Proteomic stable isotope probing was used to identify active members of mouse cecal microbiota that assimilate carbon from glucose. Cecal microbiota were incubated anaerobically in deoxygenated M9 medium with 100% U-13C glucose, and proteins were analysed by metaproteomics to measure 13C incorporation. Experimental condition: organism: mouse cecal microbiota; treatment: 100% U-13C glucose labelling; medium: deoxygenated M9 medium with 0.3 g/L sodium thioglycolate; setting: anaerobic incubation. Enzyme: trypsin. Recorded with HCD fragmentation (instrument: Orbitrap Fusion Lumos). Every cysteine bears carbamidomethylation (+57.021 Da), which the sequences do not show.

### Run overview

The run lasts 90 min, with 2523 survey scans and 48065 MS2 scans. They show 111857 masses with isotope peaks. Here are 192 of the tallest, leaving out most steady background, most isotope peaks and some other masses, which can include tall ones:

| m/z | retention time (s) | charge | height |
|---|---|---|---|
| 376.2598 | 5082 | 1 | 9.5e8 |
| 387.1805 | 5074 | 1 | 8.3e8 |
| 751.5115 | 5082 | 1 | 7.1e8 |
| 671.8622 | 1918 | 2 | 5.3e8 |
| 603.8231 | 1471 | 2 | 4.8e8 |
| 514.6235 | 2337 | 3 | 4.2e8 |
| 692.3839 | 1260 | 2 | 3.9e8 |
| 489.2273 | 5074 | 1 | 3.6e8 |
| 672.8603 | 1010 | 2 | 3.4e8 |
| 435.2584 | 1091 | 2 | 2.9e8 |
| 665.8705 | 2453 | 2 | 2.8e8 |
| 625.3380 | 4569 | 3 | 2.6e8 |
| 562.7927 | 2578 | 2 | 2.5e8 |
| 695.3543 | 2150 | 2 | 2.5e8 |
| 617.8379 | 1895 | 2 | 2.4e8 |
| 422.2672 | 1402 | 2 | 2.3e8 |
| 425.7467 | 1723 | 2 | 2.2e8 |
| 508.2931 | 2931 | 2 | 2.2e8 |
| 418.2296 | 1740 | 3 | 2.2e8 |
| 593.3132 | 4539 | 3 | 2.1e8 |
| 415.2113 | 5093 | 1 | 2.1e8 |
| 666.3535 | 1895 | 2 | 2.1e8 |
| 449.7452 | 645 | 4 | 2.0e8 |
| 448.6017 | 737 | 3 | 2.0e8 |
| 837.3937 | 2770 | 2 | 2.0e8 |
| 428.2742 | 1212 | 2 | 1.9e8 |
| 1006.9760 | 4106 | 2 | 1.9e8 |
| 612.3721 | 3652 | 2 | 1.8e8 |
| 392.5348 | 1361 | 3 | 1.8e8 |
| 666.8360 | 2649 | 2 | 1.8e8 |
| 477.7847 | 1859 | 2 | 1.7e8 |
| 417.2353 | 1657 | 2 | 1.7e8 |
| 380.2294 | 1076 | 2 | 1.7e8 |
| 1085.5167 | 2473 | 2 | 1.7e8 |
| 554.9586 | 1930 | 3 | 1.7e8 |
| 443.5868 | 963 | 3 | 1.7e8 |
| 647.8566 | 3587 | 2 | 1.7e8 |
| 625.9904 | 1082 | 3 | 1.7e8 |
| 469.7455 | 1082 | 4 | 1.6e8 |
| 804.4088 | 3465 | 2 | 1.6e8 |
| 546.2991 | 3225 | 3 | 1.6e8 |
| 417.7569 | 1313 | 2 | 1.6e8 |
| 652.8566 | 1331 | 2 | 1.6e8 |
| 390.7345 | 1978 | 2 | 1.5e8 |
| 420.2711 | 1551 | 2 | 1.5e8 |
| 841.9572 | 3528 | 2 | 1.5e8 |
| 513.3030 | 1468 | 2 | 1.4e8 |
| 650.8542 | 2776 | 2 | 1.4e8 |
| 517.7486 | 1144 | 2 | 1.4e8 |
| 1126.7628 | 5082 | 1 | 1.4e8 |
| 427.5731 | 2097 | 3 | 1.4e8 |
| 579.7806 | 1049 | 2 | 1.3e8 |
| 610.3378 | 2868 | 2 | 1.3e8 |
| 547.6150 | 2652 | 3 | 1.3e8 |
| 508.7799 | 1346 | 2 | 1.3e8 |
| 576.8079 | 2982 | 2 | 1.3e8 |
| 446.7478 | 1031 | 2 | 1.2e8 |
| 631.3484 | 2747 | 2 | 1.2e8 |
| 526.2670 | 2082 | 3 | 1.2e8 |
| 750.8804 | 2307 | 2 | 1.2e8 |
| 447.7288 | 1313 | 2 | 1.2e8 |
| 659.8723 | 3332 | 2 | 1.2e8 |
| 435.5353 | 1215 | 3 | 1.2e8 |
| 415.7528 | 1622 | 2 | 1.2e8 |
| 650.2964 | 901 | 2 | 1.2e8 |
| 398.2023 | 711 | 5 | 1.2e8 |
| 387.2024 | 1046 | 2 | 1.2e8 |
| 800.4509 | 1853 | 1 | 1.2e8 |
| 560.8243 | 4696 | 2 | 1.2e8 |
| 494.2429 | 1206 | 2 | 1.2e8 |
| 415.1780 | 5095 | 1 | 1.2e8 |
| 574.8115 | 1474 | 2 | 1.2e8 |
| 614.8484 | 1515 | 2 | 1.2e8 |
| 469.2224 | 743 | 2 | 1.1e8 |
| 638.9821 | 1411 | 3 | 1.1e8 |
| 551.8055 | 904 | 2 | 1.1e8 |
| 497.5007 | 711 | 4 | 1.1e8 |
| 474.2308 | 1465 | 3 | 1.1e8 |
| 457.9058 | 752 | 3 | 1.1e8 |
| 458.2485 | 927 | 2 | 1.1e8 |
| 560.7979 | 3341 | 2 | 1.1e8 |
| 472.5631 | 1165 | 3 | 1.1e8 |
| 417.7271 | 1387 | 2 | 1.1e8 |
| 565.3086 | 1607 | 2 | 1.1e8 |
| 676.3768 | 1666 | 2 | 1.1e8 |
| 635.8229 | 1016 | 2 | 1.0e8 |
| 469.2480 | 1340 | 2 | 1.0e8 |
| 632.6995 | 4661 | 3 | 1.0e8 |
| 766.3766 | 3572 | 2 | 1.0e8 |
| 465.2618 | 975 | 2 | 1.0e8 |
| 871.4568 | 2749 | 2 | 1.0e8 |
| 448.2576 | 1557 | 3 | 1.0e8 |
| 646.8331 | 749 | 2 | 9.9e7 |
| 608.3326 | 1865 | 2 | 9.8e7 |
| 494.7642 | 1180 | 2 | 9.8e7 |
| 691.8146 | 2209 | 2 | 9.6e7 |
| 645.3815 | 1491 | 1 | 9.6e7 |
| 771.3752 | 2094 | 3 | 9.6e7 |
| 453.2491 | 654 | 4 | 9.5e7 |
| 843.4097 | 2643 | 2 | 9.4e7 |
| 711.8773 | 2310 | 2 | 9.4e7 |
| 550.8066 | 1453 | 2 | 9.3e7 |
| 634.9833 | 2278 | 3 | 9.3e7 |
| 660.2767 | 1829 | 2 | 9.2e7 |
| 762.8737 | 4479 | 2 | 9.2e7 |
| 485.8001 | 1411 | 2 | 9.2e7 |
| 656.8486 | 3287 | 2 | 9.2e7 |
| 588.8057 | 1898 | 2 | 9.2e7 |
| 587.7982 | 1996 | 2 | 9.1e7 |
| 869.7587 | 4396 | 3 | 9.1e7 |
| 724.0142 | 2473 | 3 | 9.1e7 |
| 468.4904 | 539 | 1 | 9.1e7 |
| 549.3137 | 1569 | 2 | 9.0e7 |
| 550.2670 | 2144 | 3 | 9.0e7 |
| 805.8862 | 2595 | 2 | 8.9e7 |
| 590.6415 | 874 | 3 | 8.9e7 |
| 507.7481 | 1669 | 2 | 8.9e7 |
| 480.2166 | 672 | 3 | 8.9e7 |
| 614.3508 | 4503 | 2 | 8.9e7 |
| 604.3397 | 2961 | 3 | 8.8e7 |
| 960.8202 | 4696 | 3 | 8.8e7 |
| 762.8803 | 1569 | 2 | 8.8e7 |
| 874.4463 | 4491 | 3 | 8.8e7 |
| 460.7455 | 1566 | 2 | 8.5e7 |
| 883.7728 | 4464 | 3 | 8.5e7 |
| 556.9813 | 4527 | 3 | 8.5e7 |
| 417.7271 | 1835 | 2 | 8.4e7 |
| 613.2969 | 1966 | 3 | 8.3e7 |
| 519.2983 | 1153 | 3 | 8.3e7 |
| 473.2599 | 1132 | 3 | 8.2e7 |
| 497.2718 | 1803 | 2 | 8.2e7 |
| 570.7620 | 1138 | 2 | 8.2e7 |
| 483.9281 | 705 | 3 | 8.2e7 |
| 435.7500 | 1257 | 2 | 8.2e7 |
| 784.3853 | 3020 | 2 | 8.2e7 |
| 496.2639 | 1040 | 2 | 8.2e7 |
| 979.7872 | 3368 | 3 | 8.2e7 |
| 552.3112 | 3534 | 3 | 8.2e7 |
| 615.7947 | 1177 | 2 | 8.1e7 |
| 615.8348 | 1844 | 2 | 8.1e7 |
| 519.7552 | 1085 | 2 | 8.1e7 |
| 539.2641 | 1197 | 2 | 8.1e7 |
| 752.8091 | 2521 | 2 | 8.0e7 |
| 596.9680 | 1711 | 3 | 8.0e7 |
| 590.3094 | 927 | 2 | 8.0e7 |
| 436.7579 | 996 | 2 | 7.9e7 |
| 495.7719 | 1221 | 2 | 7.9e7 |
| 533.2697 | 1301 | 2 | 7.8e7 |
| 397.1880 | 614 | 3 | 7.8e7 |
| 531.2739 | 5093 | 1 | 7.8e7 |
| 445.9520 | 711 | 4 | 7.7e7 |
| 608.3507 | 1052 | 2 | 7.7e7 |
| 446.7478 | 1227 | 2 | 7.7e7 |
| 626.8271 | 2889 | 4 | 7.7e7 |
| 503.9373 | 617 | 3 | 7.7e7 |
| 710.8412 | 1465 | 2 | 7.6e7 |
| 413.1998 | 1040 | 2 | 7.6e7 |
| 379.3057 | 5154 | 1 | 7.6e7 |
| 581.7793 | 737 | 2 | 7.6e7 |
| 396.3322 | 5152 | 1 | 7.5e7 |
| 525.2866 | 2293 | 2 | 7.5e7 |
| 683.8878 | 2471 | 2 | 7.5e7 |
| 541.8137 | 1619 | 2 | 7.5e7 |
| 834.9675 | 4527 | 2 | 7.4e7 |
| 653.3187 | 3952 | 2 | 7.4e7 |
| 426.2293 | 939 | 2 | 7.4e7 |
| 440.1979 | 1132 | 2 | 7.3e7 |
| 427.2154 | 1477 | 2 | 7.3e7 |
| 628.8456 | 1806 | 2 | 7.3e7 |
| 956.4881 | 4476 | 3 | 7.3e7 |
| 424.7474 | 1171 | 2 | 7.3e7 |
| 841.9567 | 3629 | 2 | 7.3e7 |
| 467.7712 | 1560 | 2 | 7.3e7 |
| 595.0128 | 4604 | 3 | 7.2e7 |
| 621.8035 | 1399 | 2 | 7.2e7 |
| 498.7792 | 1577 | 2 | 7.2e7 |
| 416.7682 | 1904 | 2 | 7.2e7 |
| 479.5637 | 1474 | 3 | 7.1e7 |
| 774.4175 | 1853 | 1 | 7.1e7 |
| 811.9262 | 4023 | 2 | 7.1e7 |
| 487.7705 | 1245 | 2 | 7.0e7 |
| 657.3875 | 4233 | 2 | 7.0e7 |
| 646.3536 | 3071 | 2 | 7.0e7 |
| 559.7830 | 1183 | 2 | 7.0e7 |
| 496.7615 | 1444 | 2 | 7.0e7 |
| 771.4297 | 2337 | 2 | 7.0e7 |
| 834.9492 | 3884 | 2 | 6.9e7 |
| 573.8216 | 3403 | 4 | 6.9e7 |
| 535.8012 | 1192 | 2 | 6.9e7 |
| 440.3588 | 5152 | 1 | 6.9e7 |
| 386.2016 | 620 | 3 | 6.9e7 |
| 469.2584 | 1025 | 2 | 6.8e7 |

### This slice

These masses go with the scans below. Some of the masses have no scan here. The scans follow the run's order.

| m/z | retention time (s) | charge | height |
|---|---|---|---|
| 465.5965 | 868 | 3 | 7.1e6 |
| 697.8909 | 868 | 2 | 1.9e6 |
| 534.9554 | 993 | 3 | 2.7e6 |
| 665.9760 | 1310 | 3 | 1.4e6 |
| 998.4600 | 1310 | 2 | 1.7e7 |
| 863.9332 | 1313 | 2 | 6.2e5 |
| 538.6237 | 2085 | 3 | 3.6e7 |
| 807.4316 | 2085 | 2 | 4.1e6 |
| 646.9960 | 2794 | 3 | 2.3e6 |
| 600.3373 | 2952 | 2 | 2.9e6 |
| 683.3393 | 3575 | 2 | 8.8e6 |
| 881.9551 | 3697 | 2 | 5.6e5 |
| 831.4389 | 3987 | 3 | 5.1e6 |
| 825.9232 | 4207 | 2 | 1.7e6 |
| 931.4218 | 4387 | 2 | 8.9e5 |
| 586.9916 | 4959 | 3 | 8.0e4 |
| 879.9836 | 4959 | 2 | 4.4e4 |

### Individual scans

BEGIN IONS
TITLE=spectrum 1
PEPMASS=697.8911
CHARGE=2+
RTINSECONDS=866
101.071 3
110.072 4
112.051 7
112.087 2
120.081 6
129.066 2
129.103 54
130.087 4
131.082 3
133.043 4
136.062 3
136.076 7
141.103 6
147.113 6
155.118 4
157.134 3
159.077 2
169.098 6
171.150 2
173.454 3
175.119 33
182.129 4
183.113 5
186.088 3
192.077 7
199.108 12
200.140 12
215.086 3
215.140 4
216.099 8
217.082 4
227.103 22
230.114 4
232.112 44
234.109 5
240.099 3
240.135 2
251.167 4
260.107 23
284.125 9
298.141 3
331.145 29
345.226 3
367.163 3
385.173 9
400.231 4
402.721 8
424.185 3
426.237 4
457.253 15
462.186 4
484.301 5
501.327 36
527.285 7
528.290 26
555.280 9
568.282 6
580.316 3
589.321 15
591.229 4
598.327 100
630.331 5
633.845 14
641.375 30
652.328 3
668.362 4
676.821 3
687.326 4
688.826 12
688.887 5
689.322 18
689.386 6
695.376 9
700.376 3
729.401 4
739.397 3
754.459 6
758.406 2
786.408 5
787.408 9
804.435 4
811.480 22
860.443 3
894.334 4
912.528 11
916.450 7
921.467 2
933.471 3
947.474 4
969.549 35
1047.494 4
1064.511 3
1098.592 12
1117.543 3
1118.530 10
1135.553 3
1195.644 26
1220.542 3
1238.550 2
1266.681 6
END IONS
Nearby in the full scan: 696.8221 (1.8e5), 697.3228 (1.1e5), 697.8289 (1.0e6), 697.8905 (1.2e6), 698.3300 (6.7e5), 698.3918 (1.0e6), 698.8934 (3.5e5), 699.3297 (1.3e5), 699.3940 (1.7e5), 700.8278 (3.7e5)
Proposed sequence: KAPEGTGIIAGGPAR 99%
Peak identities:
101.07 → AG-CO internal
112.09 → imm(R-NH3)
129.07 → AG internal
131.08 → GT-CO internal
141.10 → AP-CO internal
159.08 → GT internal
169.10 → AP internal
175.12 → y1
182.13 → b2-H2O
183.11 → b2-NH3
186.09 → AGG internal
199.11 → PE-CO internal
200.14 → b2
216.10 → GTG internal
227.10 → PE internal
284.13 → PEG internal
298.14 → APE internal
385.17 → PEGT internal
400.23 → y4
426.24 → b4
457.25 → y5
528.29 → y6
555.28 → PEGTGI internal
589.32 → y13-H2O^2
598.33 → y13^2
633.85 → y14^2
641.38 → y7
688.89 → precursor-H2O^2
689.39 → precursor-NH3^2
754.46 → y8
811.48 → y9
912.53 → y10
969.55 → y11
1098.59 → y12
1195.64 → y13
1266.68 → y14
Further peaks fit a co-eluting peptide: CVAMESTDGLRR (2+, m/z 697.83): b2 260.11, b3 331.15, b4 462.19, y4 501.33, b5 591.23, y7 804.44, b8 894.33, y8 933.47, y9 1064.51, y10 1135.55, b11 1220.54

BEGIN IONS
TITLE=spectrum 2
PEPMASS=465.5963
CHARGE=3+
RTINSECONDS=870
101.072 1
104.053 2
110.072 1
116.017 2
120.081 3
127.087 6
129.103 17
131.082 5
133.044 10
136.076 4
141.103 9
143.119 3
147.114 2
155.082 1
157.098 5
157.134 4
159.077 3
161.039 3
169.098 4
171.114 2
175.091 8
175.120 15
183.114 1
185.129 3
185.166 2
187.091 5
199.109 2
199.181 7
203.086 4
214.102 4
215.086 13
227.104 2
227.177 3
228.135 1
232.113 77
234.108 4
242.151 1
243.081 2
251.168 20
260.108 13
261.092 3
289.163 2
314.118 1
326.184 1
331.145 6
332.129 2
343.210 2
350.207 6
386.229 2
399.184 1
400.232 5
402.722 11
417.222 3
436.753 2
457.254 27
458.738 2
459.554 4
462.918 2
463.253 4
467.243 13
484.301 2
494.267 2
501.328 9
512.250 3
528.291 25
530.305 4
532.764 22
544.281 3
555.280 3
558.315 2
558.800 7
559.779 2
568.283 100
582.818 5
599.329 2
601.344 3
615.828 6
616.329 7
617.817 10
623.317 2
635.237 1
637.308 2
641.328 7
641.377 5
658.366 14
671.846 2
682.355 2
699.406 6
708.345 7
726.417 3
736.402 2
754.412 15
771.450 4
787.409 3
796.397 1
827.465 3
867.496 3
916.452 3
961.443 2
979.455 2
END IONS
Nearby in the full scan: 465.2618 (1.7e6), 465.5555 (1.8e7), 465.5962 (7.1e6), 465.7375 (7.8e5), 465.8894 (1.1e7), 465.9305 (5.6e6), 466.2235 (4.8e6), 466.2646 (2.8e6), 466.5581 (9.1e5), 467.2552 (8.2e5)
Same neutral mass as scan 1, at another charge and at about the same time. Recurring here: scan 1's y1, y4, y5, y6 and y7.
Proposed sequence: KAPEGTGIIAGGPAR 99%
Peak identities:
175.12 → y1
183.11 → b2-NH3
326.18 → y3-NH3
343.21 → y3
400.23 → y4
457.25 → y5
528.29 → y6
623.32 → b7-H2O
641.33 → b7
641.38 → y7
726.42 → a8
736.40 → b8-H2O
754.41 → b8
867.50 → b9

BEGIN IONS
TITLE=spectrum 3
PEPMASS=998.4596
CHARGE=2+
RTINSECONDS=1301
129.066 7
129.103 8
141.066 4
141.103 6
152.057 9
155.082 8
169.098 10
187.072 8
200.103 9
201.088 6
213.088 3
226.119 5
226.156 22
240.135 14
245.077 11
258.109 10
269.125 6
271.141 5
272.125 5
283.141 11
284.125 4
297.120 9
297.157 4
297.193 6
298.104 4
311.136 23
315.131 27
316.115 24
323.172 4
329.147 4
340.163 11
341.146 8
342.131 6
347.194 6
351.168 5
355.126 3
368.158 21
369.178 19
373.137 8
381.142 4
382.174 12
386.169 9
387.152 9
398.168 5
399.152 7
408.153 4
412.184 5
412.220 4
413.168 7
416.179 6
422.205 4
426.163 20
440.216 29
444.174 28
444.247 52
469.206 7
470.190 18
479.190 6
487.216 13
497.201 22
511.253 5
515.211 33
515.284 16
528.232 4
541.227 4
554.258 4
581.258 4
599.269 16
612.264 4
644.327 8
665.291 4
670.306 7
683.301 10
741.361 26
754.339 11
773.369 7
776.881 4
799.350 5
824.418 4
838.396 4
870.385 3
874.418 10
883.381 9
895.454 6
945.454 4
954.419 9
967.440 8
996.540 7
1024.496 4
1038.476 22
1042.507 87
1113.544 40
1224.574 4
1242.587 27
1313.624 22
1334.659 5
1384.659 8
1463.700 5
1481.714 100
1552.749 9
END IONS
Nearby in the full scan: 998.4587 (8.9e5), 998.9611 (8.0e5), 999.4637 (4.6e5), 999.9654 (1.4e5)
Proposed sequence: GAADEAPAAEAPATEEAPKAE 99%
Peak identities:
129.07 → b2
141.10 → AP-CO internal
169.10 → AP internal
187.07 → AD internal
200.10 → b3
201.09 → y2-H2O
226.16 → PK internal
240.14 → APA internal
245.08 → DE internal
258.11 → AAD internal
272.13 → AAE internal
297.12 → b4-H2O
297.19 → APK internal
298.10 → ADE-H2O internal
315.13 → b4
316.12 → ADE internal
347.19 → y3
369.18 → EAPA internal
387.15 → AADE internal
413.17 → DEAP internal
416.18 → a5
426.16 → b5-H2O
440.22 → PAAEA internal
444.17 → b5
444.25 → y4
487.22 → a6
497.20 → b6-H2O
515.21 → b6
515.28 → y5
528.23 → PATEE internal
599.27 → PATEEA internal
612.26 → b7
644.33 → y6
665.29 → b8-H2O
683.30 → b8
741.36 → y15^2
754.34 → b9
773.37 → y7
776.88 → y16^2
874.42 → y8
883.38 → b10
945.45 → y9
954.42 → b11
1024.50 → y10-H2O
1042.51 → y10
1113.54 → y11
1224.57 → y12-H2O
1242.59 → y12
1313.62 → y13
1384.66 → y14
1463.70 → y15-H2O
1481.71 → y15
1552.75 → y16

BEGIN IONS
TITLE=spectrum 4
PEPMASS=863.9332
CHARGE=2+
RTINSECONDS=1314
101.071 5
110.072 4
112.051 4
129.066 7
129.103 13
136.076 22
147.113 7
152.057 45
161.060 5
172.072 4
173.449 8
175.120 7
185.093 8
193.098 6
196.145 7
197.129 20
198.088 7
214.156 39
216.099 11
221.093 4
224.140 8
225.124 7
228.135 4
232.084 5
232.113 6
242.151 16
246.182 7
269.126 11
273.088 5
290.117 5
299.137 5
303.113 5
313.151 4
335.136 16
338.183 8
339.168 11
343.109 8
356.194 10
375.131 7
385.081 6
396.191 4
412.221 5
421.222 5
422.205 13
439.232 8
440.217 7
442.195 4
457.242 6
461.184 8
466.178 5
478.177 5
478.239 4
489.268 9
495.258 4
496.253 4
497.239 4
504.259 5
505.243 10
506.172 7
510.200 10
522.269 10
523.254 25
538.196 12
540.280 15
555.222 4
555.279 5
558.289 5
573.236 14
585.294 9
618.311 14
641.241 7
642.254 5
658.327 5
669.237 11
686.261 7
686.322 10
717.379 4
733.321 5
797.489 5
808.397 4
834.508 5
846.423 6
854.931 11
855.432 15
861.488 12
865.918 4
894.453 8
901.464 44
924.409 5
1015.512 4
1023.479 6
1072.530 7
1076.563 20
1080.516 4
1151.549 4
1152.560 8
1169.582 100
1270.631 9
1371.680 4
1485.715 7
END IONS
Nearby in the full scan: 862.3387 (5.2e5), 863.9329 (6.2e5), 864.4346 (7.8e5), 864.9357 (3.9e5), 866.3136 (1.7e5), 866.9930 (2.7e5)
Proposed sequence: QINTTPGNPSVENEVK 99%
Peak identities:
101.07 → a1
129.10 → y1-H2O
147.11 → y1
172.07 → GN internal
185.09 → PS internal
198.09 → NT-H2O internal
214.16 → a2
216.10 → NT internal
224.14 → b2-H2O
225.12 → b2-NH3
228.14 → IN internal
242.15 → b2
246.18 → y2
269.13 → PGN internal
299.14 → NPS internal
338.18 → b3-H2O
339.17 → b3-NH3
356.19 → b3
439.23 → b4-H2O
440.22 → b4-NH3
457.24 → b4
489.27 → y4
540.28 → b5-H2O
558.29 → b5
585.29 → y11^2
618.31 → y5
717.38 → y6
808.40 → b8-H2O
854.93 → precursor-H2O^2
855.43 → precursor-H2O^2 iso1
901.46 → y8
1015.51 → y9
1072.53 → y10
1152.56 → y11-NH3
1169.58 → y11
1270.63 → y12
1371.68 → y13
1485.72 → y14

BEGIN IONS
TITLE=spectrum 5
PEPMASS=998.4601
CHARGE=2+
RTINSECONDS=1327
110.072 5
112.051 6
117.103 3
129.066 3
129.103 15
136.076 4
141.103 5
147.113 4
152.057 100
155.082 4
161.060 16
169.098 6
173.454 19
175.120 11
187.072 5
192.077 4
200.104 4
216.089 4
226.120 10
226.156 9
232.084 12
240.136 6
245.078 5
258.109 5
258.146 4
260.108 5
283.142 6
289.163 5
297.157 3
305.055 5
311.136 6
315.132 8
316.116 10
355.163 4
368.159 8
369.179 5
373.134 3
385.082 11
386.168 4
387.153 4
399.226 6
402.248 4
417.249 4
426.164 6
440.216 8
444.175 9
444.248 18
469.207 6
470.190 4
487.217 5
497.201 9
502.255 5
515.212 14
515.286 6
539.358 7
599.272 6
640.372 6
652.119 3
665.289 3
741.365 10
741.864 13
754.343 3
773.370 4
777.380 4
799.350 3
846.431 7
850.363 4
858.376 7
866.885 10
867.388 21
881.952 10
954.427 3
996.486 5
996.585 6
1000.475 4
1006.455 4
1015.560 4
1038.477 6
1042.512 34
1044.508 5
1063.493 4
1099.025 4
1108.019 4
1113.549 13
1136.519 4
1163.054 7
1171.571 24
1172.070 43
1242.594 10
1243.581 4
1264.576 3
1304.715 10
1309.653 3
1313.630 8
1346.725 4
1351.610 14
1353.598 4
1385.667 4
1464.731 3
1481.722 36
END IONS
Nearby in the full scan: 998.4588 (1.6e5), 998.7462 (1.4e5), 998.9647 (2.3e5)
The same precursor as scan 3 and at about the same time. Recurring here: scan 3's y5, y7, y10, y11, y12, y13, y15 and y15^2.
Proposed sequence: GAADEAPAAEAPATEEAPKAE 99%
Peak identities:
129.07 → b2
200.10 → b3
240.14 → APA internal
258.11 → AAD internal
315.13 → b4
316.12 → ADE internal
369.18 → EAPA internal
387.15 → AADE internal
426.16 → b5-H2O
440.22 → PAAEA internal
444.18 → b5
444.25 → y4
487.22 → a6
497.20 → b6-H2O
515.21 → b6
515.29 → y5
599.27 → PATEEA internal
665.29 → b8-H2O
741.37 → y15^2
741.86 → y15^2 iso1
754.34 → b9
773.37 → y7
954.43 → b11
1042.51 → y10
1113.55 → y11
1242.59 → y12
1313.63 → y13
1481.72 → y15

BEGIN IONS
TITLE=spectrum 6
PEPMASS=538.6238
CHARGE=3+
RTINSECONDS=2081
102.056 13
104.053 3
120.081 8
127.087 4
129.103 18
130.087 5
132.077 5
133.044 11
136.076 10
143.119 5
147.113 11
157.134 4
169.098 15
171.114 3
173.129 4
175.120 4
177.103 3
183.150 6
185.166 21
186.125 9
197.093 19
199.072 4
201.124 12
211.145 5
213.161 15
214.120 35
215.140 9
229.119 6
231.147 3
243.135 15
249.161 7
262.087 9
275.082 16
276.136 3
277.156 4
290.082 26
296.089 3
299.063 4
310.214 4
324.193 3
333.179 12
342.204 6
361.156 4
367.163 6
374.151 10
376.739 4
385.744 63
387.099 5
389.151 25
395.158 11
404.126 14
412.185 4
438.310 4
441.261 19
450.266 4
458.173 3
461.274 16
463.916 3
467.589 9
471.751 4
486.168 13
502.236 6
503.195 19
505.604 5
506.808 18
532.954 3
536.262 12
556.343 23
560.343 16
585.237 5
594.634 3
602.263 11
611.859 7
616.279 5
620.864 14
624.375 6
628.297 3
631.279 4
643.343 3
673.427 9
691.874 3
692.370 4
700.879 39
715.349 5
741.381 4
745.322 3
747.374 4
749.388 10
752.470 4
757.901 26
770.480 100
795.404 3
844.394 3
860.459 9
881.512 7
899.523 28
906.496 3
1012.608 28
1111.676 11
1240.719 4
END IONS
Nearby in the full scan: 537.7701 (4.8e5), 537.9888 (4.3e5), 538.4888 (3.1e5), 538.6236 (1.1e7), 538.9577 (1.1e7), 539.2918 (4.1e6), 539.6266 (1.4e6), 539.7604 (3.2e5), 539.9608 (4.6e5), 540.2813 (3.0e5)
Proposed sequence: VNCEVLEPLVKGEK 99%
Peak identities:
102.06 → imm(E)
129.10 → y1-H2O
130.09 → y1-NH3
133.04 → imm(C(cam))
147.11 → y1
183.15 → PL-CO internal
185.17 → VL-CO internal
186.13 → a2
197.09 → b2-NH3
201.12 → EV-CO internal
211.15 → PL internal
213.16 → VL internal
214.12 → b2
215.14 → LE-CO internal
229.12 → EV internal
243.14 → LE internal
262.09 → CE-CO internal
275.08 → NC internal
290.08 → CE internal
310.21 → PLV internal
324.19 → EVL-H2O internal
333.18 → y3
342.20 → EVL internal
374.15 → b3
376.74 → y7-H2O^2
385.74 → y7^2
389.15 → CEV internal
404.13 → NCE internal
438.31 → PLVK internal
441.26 → y8-H2O^2
450.27 → y8^2
461.27 → y4
467.59 → y12^3
486.17 → b4-NH3
502.24 → CEVL internal
503.20 → b4
505.60 → y13^3
506.81 → y9^2
532.95 → precursor-NH3^3
556.34 → y10^2
560.34 → y5
585.24 → b5-NH3
602.26 → b5
611.86 → y11-H2O^2
620.86 → y11^2
624.38 → PLVKGE internal
673.43 → y6
691.87 → y12-H2O^2
692.37 → y12-NH3^2
700.88 → y12^2
715.35 → b6
749.39 → y13-NH3^2
752.47 → y7-H2O
757.90 → y13^2
770.48 → y7
844.39 → b7
881.51 → y8-H2O
899.52 → y8
1012.61 → y9
1111.68 → y10
1240.72 → y11

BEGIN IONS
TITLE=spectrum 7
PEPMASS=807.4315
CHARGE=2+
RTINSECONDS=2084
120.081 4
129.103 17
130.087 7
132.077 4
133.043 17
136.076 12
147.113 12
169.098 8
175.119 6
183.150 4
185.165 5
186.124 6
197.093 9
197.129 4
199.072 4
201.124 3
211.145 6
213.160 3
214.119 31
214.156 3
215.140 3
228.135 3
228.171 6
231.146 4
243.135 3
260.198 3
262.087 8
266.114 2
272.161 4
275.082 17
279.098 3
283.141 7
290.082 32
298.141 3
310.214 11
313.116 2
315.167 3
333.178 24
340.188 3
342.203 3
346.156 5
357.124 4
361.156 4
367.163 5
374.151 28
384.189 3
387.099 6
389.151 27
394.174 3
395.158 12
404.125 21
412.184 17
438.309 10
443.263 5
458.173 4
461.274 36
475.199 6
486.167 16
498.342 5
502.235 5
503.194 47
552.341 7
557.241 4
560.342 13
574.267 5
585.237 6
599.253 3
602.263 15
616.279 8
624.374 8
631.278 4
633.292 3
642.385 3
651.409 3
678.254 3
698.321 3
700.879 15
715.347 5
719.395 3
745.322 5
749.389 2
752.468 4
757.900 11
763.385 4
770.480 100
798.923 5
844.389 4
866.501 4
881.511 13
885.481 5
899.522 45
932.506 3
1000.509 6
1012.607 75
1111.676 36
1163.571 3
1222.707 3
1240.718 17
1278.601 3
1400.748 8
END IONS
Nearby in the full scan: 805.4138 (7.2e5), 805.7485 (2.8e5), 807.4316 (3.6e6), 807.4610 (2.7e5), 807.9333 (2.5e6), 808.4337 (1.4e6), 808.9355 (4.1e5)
Same neutral mass as scan 6, at another charge and at about the same time. Shared peaks include that scan's y5, y7, y8, y9, y10, y11, y12^2 and y13^2.
Proposed sequence: VNCEVLEPLVKGEK 99%
Peak identities:
129.10 → y1-H2O
130.09 → y1-NH3
133.04 → imm(C(cam))
147.11 → y1
183.15 → PL-CO internal
185.17 → VL-CO internal
186.12 → a2
197.09 → b2-NH3
211.15 → PL internal
213.16 → VL internal
214.12 → b2
215.14 → LE-CO internal
228.17 → VK internal
243.14 → LE internal
262.09 → CE-CO internal
275.08 → NC internal
290.08 → CE internal
310.21 → PLV internal
315.17 → y3-H2O
333.18 → y3
340.19 → LEP internal
342.20 → EVL internal
346.16 → a3
357.12 → b3-NH3
374.15 → b3
389.15 → CEV internal
404.13 → NCE internal
438.31 → PLVK internal
443.26 → y4-H2O
461.27 → y4
475.20 → a4
486.17 → b4-NH3
502.24 → CEVL internal
503.19 → b4
560.34 → y5
574.27 → a5
585.24 → b5-NH3
602.26 → b5
624.37 → PLVKGE internal
698.32 → b6-NH3
700.88 → y12^2
715.35 → b6
749.39 → y13-NH3^2
752.47 → y7-H2O
757.90 → y13^2
770.48 → y7
798.92 → precursor-NH3^2
844.39 → b7
881.51 → y8-H2O
899.52 → y8
1012.61 → y9
1111.68 → y10
1222.71 → y11-H2O
1240.72 → y11
1400.75 → y12

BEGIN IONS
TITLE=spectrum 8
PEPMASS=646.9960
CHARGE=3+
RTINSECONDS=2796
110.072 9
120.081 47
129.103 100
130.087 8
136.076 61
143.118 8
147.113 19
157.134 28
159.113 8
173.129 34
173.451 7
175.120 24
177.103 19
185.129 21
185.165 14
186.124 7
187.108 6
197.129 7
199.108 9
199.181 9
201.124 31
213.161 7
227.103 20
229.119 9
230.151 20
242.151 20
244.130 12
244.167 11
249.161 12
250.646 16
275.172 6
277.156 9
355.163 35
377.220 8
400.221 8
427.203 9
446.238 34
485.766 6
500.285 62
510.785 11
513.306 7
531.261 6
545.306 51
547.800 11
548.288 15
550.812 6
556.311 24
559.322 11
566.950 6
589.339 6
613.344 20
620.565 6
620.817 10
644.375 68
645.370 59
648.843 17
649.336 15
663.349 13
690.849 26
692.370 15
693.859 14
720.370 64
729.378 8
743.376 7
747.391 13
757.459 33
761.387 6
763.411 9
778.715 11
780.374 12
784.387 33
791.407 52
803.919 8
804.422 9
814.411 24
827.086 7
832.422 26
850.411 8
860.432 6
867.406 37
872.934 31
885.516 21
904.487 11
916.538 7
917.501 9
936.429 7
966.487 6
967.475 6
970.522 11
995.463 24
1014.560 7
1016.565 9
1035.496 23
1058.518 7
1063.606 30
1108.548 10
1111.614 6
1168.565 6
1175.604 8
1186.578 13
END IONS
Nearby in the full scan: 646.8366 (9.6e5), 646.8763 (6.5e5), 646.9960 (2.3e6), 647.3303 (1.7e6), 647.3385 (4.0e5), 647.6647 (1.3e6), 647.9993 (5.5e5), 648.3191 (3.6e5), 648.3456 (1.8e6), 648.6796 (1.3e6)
Proposed sequence: GFQTAMKN(deam)GVLAGYPVER 95%
Peak identities:
120.08 → imm(F)
136.08 → imm(Y)
175.12 → y1
177.10 → a2
242.15 → LAG internal
250.65 → y4^2
400.22 → KN(deam)GV internal
500.29 → y4
663.35 → y5
720.37 → y6
791.41 → y7
803.92 → y15^2
804.42 → y15^2 iso1
904.49 → y8
936.43 → b9
1035.50 → b10
1175.60 → y11

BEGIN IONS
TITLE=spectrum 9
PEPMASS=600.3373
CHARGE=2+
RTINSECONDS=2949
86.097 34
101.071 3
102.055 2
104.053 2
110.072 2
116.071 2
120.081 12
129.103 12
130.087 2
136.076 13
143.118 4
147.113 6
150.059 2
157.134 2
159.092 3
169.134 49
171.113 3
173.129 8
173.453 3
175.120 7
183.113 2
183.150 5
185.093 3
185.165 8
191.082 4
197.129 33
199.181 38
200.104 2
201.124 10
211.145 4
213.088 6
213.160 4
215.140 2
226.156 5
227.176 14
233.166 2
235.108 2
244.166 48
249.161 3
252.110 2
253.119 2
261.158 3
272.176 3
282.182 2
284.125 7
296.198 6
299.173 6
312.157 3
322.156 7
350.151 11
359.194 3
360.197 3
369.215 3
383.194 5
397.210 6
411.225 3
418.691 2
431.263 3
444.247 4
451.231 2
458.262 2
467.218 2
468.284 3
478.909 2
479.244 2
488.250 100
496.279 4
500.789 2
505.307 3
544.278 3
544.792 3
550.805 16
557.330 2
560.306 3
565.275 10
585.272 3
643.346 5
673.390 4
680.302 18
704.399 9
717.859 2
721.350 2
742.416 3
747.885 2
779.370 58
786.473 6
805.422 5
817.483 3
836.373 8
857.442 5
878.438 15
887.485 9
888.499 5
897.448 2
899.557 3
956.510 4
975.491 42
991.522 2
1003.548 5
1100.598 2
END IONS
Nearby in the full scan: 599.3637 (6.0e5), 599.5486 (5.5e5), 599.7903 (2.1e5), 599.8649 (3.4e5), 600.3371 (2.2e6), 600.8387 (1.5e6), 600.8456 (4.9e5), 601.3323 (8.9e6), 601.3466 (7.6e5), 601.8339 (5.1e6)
Proposed sequence: VPDAIFVVDPK 99%
Peak identities:
86.10 → imm(L/I)
120.08 → imm(F)
129.10 → y1-H2O
130.09 → y1-NH3
147.11 → y1
169.13 → a2
197.13 → b2
226.16 → y2-H2O
244.17 → y2
284.13 → PDA internal
312.16 → b3
359.19 → y3
383.19 → b4
397.21 → PDAI internal
411.23 → VVDP internal
431.26 → AIFV internal
458.26 → y4
468.28 → a5
496.28 → b5
544.28 → PDAIF internal
550.81 → y10^2
557.33 → y5
643.35 → b6
704.40 → y6
742.42 → b7
817.48 → y7
956.51 → b9
1003.55 → y9
1100.60 → y10
Further peaks fit a co-eluting peptide: ILPVVDNFER (2+, m/z 601.33): y1 175.12, b2 227.18, y3 451.23, y4 565.28, y5 680.30, y6 779.37, y7 878.44, y8 975.49

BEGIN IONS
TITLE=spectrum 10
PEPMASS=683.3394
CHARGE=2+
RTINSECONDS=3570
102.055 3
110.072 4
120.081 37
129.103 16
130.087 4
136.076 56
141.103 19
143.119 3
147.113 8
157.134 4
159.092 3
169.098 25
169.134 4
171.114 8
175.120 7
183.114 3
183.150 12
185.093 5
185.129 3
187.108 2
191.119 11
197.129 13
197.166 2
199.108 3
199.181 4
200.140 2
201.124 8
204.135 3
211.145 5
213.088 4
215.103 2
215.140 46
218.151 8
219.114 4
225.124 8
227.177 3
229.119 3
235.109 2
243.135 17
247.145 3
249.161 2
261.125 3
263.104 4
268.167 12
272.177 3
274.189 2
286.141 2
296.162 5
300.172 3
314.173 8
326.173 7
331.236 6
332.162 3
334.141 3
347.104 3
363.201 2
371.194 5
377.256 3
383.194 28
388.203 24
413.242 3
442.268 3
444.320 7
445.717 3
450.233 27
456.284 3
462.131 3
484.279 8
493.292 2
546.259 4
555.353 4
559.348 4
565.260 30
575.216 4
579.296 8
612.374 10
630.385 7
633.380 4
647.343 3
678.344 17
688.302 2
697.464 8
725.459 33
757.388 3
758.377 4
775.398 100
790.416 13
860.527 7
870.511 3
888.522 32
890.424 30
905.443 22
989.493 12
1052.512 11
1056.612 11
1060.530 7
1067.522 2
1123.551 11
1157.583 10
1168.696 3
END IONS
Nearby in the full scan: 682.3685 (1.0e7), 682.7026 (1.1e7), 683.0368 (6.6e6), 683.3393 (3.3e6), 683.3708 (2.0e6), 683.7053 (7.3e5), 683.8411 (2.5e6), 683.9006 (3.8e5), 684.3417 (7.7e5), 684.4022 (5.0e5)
Proposed sequence: ELAFDCADLLAK 99%
Peak identities:
102.06 → a1
120.08 → imm(F)
129.10 → y1-H2O
130.09 → y1-NH3
147.11 → y1
200.14 → y2-H2O
201.12 → y2-NH3
215.14 → a2
218.15 → y2
225.12 → b2-H2O
243.14 → b2
296.16 → b3-H2O
314.17 → b3
331.24 → y3
334.14 → AFD internal
347.10 → DCA internal
413.24 → ADLL internal
444.32 → y4
462.13 → DCAD internal
559.35 → y5
612.37 → y6-H2O
630.39 → y6
790.42 → y7
905.44 → y8
1052.51 → y9
1123.55 → y10
Further peaks fit a co-eluting peptide: KIAELGIYPAVDPLDSTSR (3+, m/z 682.37): y1 175.12, y3 363.20, b4 442.27, y4 450.23, b5 555.35, y5 565.26, y6 678.34, b7 725.46, y7 775.40, b8 888.52, y8 890.42, y9 989.49, b10 1056.61, y10 1060.53, y11 1157.58

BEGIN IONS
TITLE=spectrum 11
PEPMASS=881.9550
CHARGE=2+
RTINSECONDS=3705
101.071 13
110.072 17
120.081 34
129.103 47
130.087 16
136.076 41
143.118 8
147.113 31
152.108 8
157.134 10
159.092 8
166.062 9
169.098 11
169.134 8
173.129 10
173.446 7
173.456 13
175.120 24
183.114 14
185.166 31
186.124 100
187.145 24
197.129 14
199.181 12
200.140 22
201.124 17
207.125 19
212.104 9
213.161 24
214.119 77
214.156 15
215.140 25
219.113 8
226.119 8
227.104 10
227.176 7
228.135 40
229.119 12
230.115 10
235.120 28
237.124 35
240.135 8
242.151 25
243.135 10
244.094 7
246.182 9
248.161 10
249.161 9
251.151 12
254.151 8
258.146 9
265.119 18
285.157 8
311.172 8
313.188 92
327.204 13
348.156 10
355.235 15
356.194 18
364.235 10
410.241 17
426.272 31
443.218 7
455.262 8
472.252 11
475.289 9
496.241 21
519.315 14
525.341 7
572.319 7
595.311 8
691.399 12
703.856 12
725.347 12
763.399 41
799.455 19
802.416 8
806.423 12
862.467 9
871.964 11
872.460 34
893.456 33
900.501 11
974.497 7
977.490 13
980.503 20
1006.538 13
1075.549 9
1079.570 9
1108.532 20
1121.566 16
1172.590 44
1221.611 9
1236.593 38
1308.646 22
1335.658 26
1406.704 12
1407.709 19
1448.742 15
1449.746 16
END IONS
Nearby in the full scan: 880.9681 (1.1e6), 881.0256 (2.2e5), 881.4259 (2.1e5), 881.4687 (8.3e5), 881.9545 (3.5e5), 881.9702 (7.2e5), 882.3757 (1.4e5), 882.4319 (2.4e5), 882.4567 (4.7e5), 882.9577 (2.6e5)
Proposed sequence: unidentified
Seems to contain ions of: NVVLVDDISDTAGTITK (2+, m/z 880.97): y1 147.11, b2 214.12, y2 248.16, b3 313.19, b4 426.27, y5 519.32, b5 525.34, y7 691.40, y8 806.42, y9 893.46, y10 1006.54, y11 1121.57, y12 1236.59, y13 1335.66, y14 1448.74

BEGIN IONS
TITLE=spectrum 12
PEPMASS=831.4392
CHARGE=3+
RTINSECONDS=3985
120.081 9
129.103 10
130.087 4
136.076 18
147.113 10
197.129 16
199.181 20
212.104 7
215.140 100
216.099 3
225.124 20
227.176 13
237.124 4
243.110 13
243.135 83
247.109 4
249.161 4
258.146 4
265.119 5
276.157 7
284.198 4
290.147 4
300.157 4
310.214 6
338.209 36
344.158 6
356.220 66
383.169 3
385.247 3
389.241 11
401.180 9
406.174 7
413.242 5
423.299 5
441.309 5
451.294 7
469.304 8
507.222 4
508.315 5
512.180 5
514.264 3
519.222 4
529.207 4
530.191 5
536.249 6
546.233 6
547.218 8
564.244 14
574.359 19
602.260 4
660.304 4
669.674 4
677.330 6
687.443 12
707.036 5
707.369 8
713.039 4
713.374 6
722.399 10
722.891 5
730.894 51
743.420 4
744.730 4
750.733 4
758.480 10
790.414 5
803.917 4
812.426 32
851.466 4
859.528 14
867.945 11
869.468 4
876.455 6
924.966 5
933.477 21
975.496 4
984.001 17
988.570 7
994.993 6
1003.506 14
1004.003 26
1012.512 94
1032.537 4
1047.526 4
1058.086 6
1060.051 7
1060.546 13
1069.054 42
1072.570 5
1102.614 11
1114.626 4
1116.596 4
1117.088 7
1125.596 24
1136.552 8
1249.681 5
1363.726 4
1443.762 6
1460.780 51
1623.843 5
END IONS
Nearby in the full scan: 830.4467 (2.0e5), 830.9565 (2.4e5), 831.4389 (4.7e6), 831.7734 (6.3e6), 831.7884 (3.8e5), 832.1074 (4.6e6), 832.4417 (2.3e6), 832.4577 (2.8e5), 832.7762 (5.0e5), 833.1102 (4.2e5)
Proposed sequence: EILLGTNQYPNFNETALGKLEK 99%
Peak identities:
120.08 → imm(F)
129.10 → y1-H2O
130.09 → y1-NH3
136.08 → imm(Y)
147.11 → y1
199.18 → IL-CO internal
212.10 → PN internal
215.14 → a2
216.10 → TN internal
225.12 → b2-H2O
227.18 → IL internal
243.11 → NQ internal
243.14 → b2
258.15 → y2-H2O
276.16 → y2
284.20 → LLG internal
338.21 → b3-H2O
344.16 → TNQ internal
356.22 → b3
385.25 → LLGT internal
389.24 → y3
401.18 → GTNQ internal
406.17 → NQY internal
441.31 → a4
451.29 → b4-H2O
469.30 → b4
507.22 → TNQY internal
508.32 → b5-H2O
574.36 → y5
602.26 → PNFNE internal
687.44 → y6
713.04 → y19^3
713.37 → y19^3 iso1
730.89 → y13^2
750.73 → y20^3
758.48 → y7
803.92 → y14-NH3^2
812.43 → y14^2
851.47 → b8-H2O
859.53 → y8
867.95 → y15-NH3^2
869.47 → b8
876.46 → y15^2
924.97 → y16-NH3^2
933.48 → y16^2
975.50 → y17-NH3^2
984.00 → y17^2
988.57 → y9
1003.51 → y18-H2O^2
1004.00 → y18-NH3^2
1012.51 → y18^2
1032.54 → b9
1060.05 → y19-H2O^2
1060.55 → y19-NH3^2
1069.05 → y19^2
1102.61 → y10
1116.60 → y20-H2O^2
1117.09 → y20-NH3^2
1125.60 → y20^2
1249.68 → y11
1363.73 → y12
1443.76 → y13-NH3
1460.78 → y13
1623.84 → y14

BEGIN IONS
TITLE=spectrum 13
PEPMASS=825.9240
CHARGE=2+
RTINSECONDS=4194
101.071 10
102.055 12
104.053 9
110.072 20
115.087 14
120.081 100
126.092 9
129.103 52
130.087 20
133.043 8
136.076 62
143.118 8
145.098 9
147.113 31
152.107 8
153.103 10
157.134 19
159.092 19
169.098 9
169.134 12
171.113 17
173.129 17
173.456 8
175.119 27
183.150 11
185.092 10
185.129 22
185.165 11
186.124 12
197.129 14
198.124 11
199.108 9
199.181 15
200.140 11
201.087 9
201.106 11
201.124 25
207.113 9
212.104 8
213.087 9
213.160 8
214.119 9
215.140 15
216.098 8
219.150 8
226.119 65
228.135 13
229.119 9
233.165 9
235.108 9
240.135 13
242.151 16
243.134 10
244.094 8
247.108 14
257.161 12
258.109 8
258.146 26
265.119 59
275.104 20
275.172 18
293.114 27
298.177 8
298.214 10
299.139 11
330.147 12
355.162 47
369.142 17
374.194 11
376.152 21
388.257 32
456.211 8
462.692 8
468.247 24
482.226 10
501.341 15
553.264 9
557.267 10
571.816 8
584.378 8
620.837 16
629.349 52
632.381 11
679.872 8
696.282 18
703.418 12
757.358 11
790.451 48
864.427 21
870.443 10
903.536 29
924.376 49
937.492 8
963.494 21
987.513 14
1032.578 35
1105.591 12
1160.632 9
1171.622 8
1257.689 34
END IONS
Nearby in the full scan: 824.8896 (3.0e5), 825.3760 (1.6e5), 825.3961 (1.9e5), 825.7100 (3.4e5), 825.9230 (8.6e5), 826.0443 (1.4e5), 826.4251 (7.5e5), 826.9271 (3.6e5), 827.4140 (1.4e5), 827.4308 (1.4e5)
Proposed sequence: EYTPQEISAMILQK 99%
Peak identities:
101.07 → imm(Q)
102.06 → a1
104.05 → imm(M)
129.10 → y1-H2O
130.09 → y1-NH3
136.08 → imm(Y)
147.11 → y1
257.16 → y2-H2O
258.15 → y2-NH3
265.12 → a2
275.10 → b2-H2O
275.17 → y2
293.11 → b2
355.16 → PQE internal
376.15 → b3-H2O
388.26 → y3
456.21 → TPQE internal
468.25 → PQEI internal
501.34 → y4
571.82 → y10-H2O^2
620.84 → y11-NH3^2
629.35 → y11^2
632.38 → y5
679.87 → y12^2
703.42 → y6
790.45 → y7
903.54 → y8
1032.58 → y9
1160.63 → y10
1257.69 → y11

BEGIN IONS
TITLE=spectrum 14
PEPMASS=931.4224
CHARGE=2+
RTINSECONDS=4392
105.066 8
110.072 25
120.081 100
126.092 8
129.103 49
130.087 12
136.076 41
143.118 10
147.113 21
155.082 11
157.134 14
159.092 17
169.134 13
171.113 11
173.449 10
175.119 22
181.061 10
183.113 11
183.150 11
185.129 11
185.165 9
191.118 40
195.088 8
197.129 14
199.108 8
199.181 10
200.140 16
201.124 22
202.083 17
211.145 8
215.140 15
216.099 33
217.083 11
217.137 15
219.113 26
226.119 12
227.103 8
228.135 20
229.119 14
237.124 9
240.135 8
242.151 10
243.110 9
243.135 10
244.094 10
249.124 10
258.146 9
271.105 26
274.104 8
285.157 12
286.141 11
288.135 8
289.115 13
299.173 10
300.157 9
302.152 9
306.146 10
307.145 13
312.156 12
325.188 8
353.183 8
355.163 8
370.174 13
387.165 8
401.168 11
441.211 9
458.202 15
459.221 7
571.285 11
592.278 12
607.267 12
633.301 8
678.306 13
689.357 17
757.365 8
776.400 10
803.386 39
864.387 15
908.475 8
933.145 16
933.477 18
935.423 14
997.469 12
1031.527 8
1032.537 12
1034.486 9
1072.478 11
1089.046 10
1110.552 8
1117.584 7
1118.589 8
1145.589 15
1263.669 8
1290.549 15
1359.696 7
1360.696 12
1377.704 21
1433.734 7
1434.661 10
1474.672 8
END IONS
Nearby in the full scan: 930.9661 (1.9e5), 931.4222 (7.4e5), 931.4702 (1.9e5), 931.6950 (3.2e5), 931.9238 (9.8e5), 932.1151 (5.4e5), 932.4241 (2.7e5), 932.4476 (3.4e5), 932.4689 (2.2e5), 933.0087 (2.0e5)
Proposed sequence: SNSVALSMADEWLAGHSS 90%
Peak identities:
110.07 → imm(H)
159.09 → imm(W)
202.08 → b2
271.11 → b3-H2O
289.12 → b3
370.17 → b4-H2O
387.17 → y4
441.21 → b5-H2O
458.20 → y5
459.22 → b5
571.29 → y6
757.37 → y7
1072.48 → y10
1290.55 → y12
1474.67 → y14
Further peaks fit a co-eluting peptide: SQLDALVKENNFPTSDVAWANCWK (3+, m/z 931.78): y1 147.11, b2 216.10, y4 607.27, y5 678.31, y6 864.39, y7 935.42, y8 1034.49, b12 1359.70, y12 1434.66

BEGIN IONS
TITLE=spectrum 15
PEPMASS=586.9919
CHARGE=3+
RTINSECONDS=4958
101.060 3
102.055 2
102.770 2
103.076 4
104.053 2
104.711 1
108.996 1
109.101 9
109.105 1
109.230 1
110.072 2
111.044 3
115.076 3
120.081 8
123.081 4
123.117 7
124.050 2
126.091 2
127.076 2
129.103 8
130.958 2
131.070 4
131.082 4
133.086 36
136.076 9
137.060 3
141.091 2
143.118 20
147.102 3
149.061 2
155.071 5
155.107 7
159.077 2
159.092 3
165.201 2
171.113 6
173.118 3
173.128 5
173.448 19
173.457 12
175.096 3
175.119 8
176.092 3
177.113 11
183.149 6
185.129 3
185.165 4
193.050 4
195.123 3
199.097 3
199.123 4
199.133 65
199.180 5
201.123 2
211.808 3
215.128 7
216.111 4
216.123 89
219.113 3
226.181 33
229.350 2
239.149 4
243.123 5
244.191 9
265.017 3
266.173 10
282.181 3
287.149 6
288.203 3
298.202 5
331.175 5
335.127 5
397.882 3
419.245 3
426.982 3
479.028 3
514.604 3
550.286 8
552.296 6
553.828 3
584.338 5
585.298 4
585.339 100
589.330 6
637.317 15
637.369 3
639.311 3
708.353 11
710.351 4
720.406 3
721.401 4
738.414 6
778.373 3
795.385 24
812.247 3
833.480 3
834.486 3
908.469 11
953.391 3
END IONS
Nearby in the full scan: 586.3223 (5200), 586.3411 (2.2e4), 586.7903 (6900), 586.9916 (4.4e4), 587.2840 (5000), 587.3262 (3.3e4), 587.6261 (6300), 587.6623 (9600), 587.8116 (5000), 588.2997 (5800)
Proposed sequence: GIANPIATILSAAM(ox)MLR 90% or GIANPIATILSAAMM(ox)LR 5%
Peak identities, assuming the first:
104.05 → imm(M)
143.12 → a2
171.11 → b2
175.12 → y1
288.20 → y2
419.25 → y3
637.32 → y5
637.37 → b7
708.35 → y6
720.41 → b8-H2O
738.41 → b8
795.39 → y7
908.47 → y8

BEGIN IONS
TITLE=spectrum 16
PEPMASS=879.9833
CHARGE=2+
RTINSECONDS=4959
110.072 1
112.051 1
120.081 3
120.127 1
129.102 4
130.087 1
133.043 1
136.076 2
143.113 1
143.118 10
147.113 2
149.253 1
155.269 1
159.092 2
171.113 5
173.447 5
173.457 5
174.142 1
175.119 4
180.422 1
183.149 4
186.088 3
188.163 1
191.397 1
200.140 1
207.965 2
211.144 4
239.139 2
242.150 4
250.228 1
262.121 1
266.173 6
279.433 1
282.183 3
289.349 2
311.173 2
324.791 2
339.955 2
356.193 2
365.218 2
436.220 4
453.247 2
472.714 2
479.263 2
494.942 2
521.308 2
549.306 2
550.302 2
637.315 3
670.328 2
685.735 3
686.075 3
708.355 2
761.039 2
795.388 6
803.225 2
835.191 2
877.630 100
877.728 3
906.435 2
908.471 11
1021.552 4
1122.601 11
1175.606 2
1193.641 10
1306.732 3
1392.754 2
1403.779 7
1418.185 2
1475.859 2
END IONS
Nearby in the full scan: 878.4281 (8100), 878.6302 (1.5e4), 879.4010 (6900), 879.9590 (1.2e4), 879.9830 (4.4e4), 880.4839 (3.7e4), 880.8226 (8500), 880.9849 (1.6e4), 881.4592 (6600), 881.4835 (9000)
Same neutral mass as scan 15, at another charge and at about the same time. The peaks in common include that scan's b2, y1, y5, y6, y7 and y8.
Proposed sequence: GIANPIATILSAAM(ox)MLR 50% or GIANPIATILSAAMM(ox)LR 45%
Peak identities, assuming the first:
143.12 → a2
171.11 → b2
175.12 → y1
242.15 → b3
282.18 → PIA internal
356.19 → b4
436.22 → b5-NH3
453.25 → b5
549.31 → b6-NH3
637.32 → y5
708.36 → y6
795.39 → y7
908.47 → y8
1021.55 → y9
1122.60 → y10
1193.64 → y11
1306.73 → y12
1403.78 → y13

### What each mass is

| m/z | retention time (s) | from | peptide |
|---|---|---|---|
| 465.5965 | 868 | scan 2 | KAPEGTGIIAGGPAR |
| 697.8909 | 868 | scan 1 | KAPEGTGIIAGGPAR |
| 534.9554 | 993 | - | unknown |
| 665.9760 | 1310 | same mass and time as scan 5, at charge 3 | GAADEAPAAEAPATEEAPKAE |
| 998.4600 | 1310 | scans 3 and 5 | GAADEAPAAEAPATEEAPKAE |
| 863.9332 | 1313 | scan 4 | QINTTPGNPSVENEVK |
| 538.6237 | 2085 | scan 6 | VNCEVLEPLVKGEK |
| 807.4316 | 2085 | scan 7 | VNCEVLEPLVKGEK |
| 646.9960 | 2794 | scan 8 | GFQTAMKN(deam)GVLAGYPVER |
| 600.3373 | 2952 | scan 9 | VPDAIFVVDPK |
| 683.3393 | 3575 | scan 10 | ELAFDCADLLAK |
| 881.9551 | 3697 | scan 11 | unknown |
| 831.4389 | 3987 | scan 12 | EILLGTNQYPNFNETALGKLEK |
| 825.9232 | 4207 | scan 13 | EYTPQEISAMILQK |
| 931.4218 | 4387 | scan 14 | SNSVALSMADEWLAGHSS |
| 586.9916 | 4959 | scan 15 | GIANPIATILSAAM(ox)MLR (site uncertain) |
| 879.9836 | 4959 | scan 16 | GIANPIATILSAAM(ox)MLR (site uncertain) |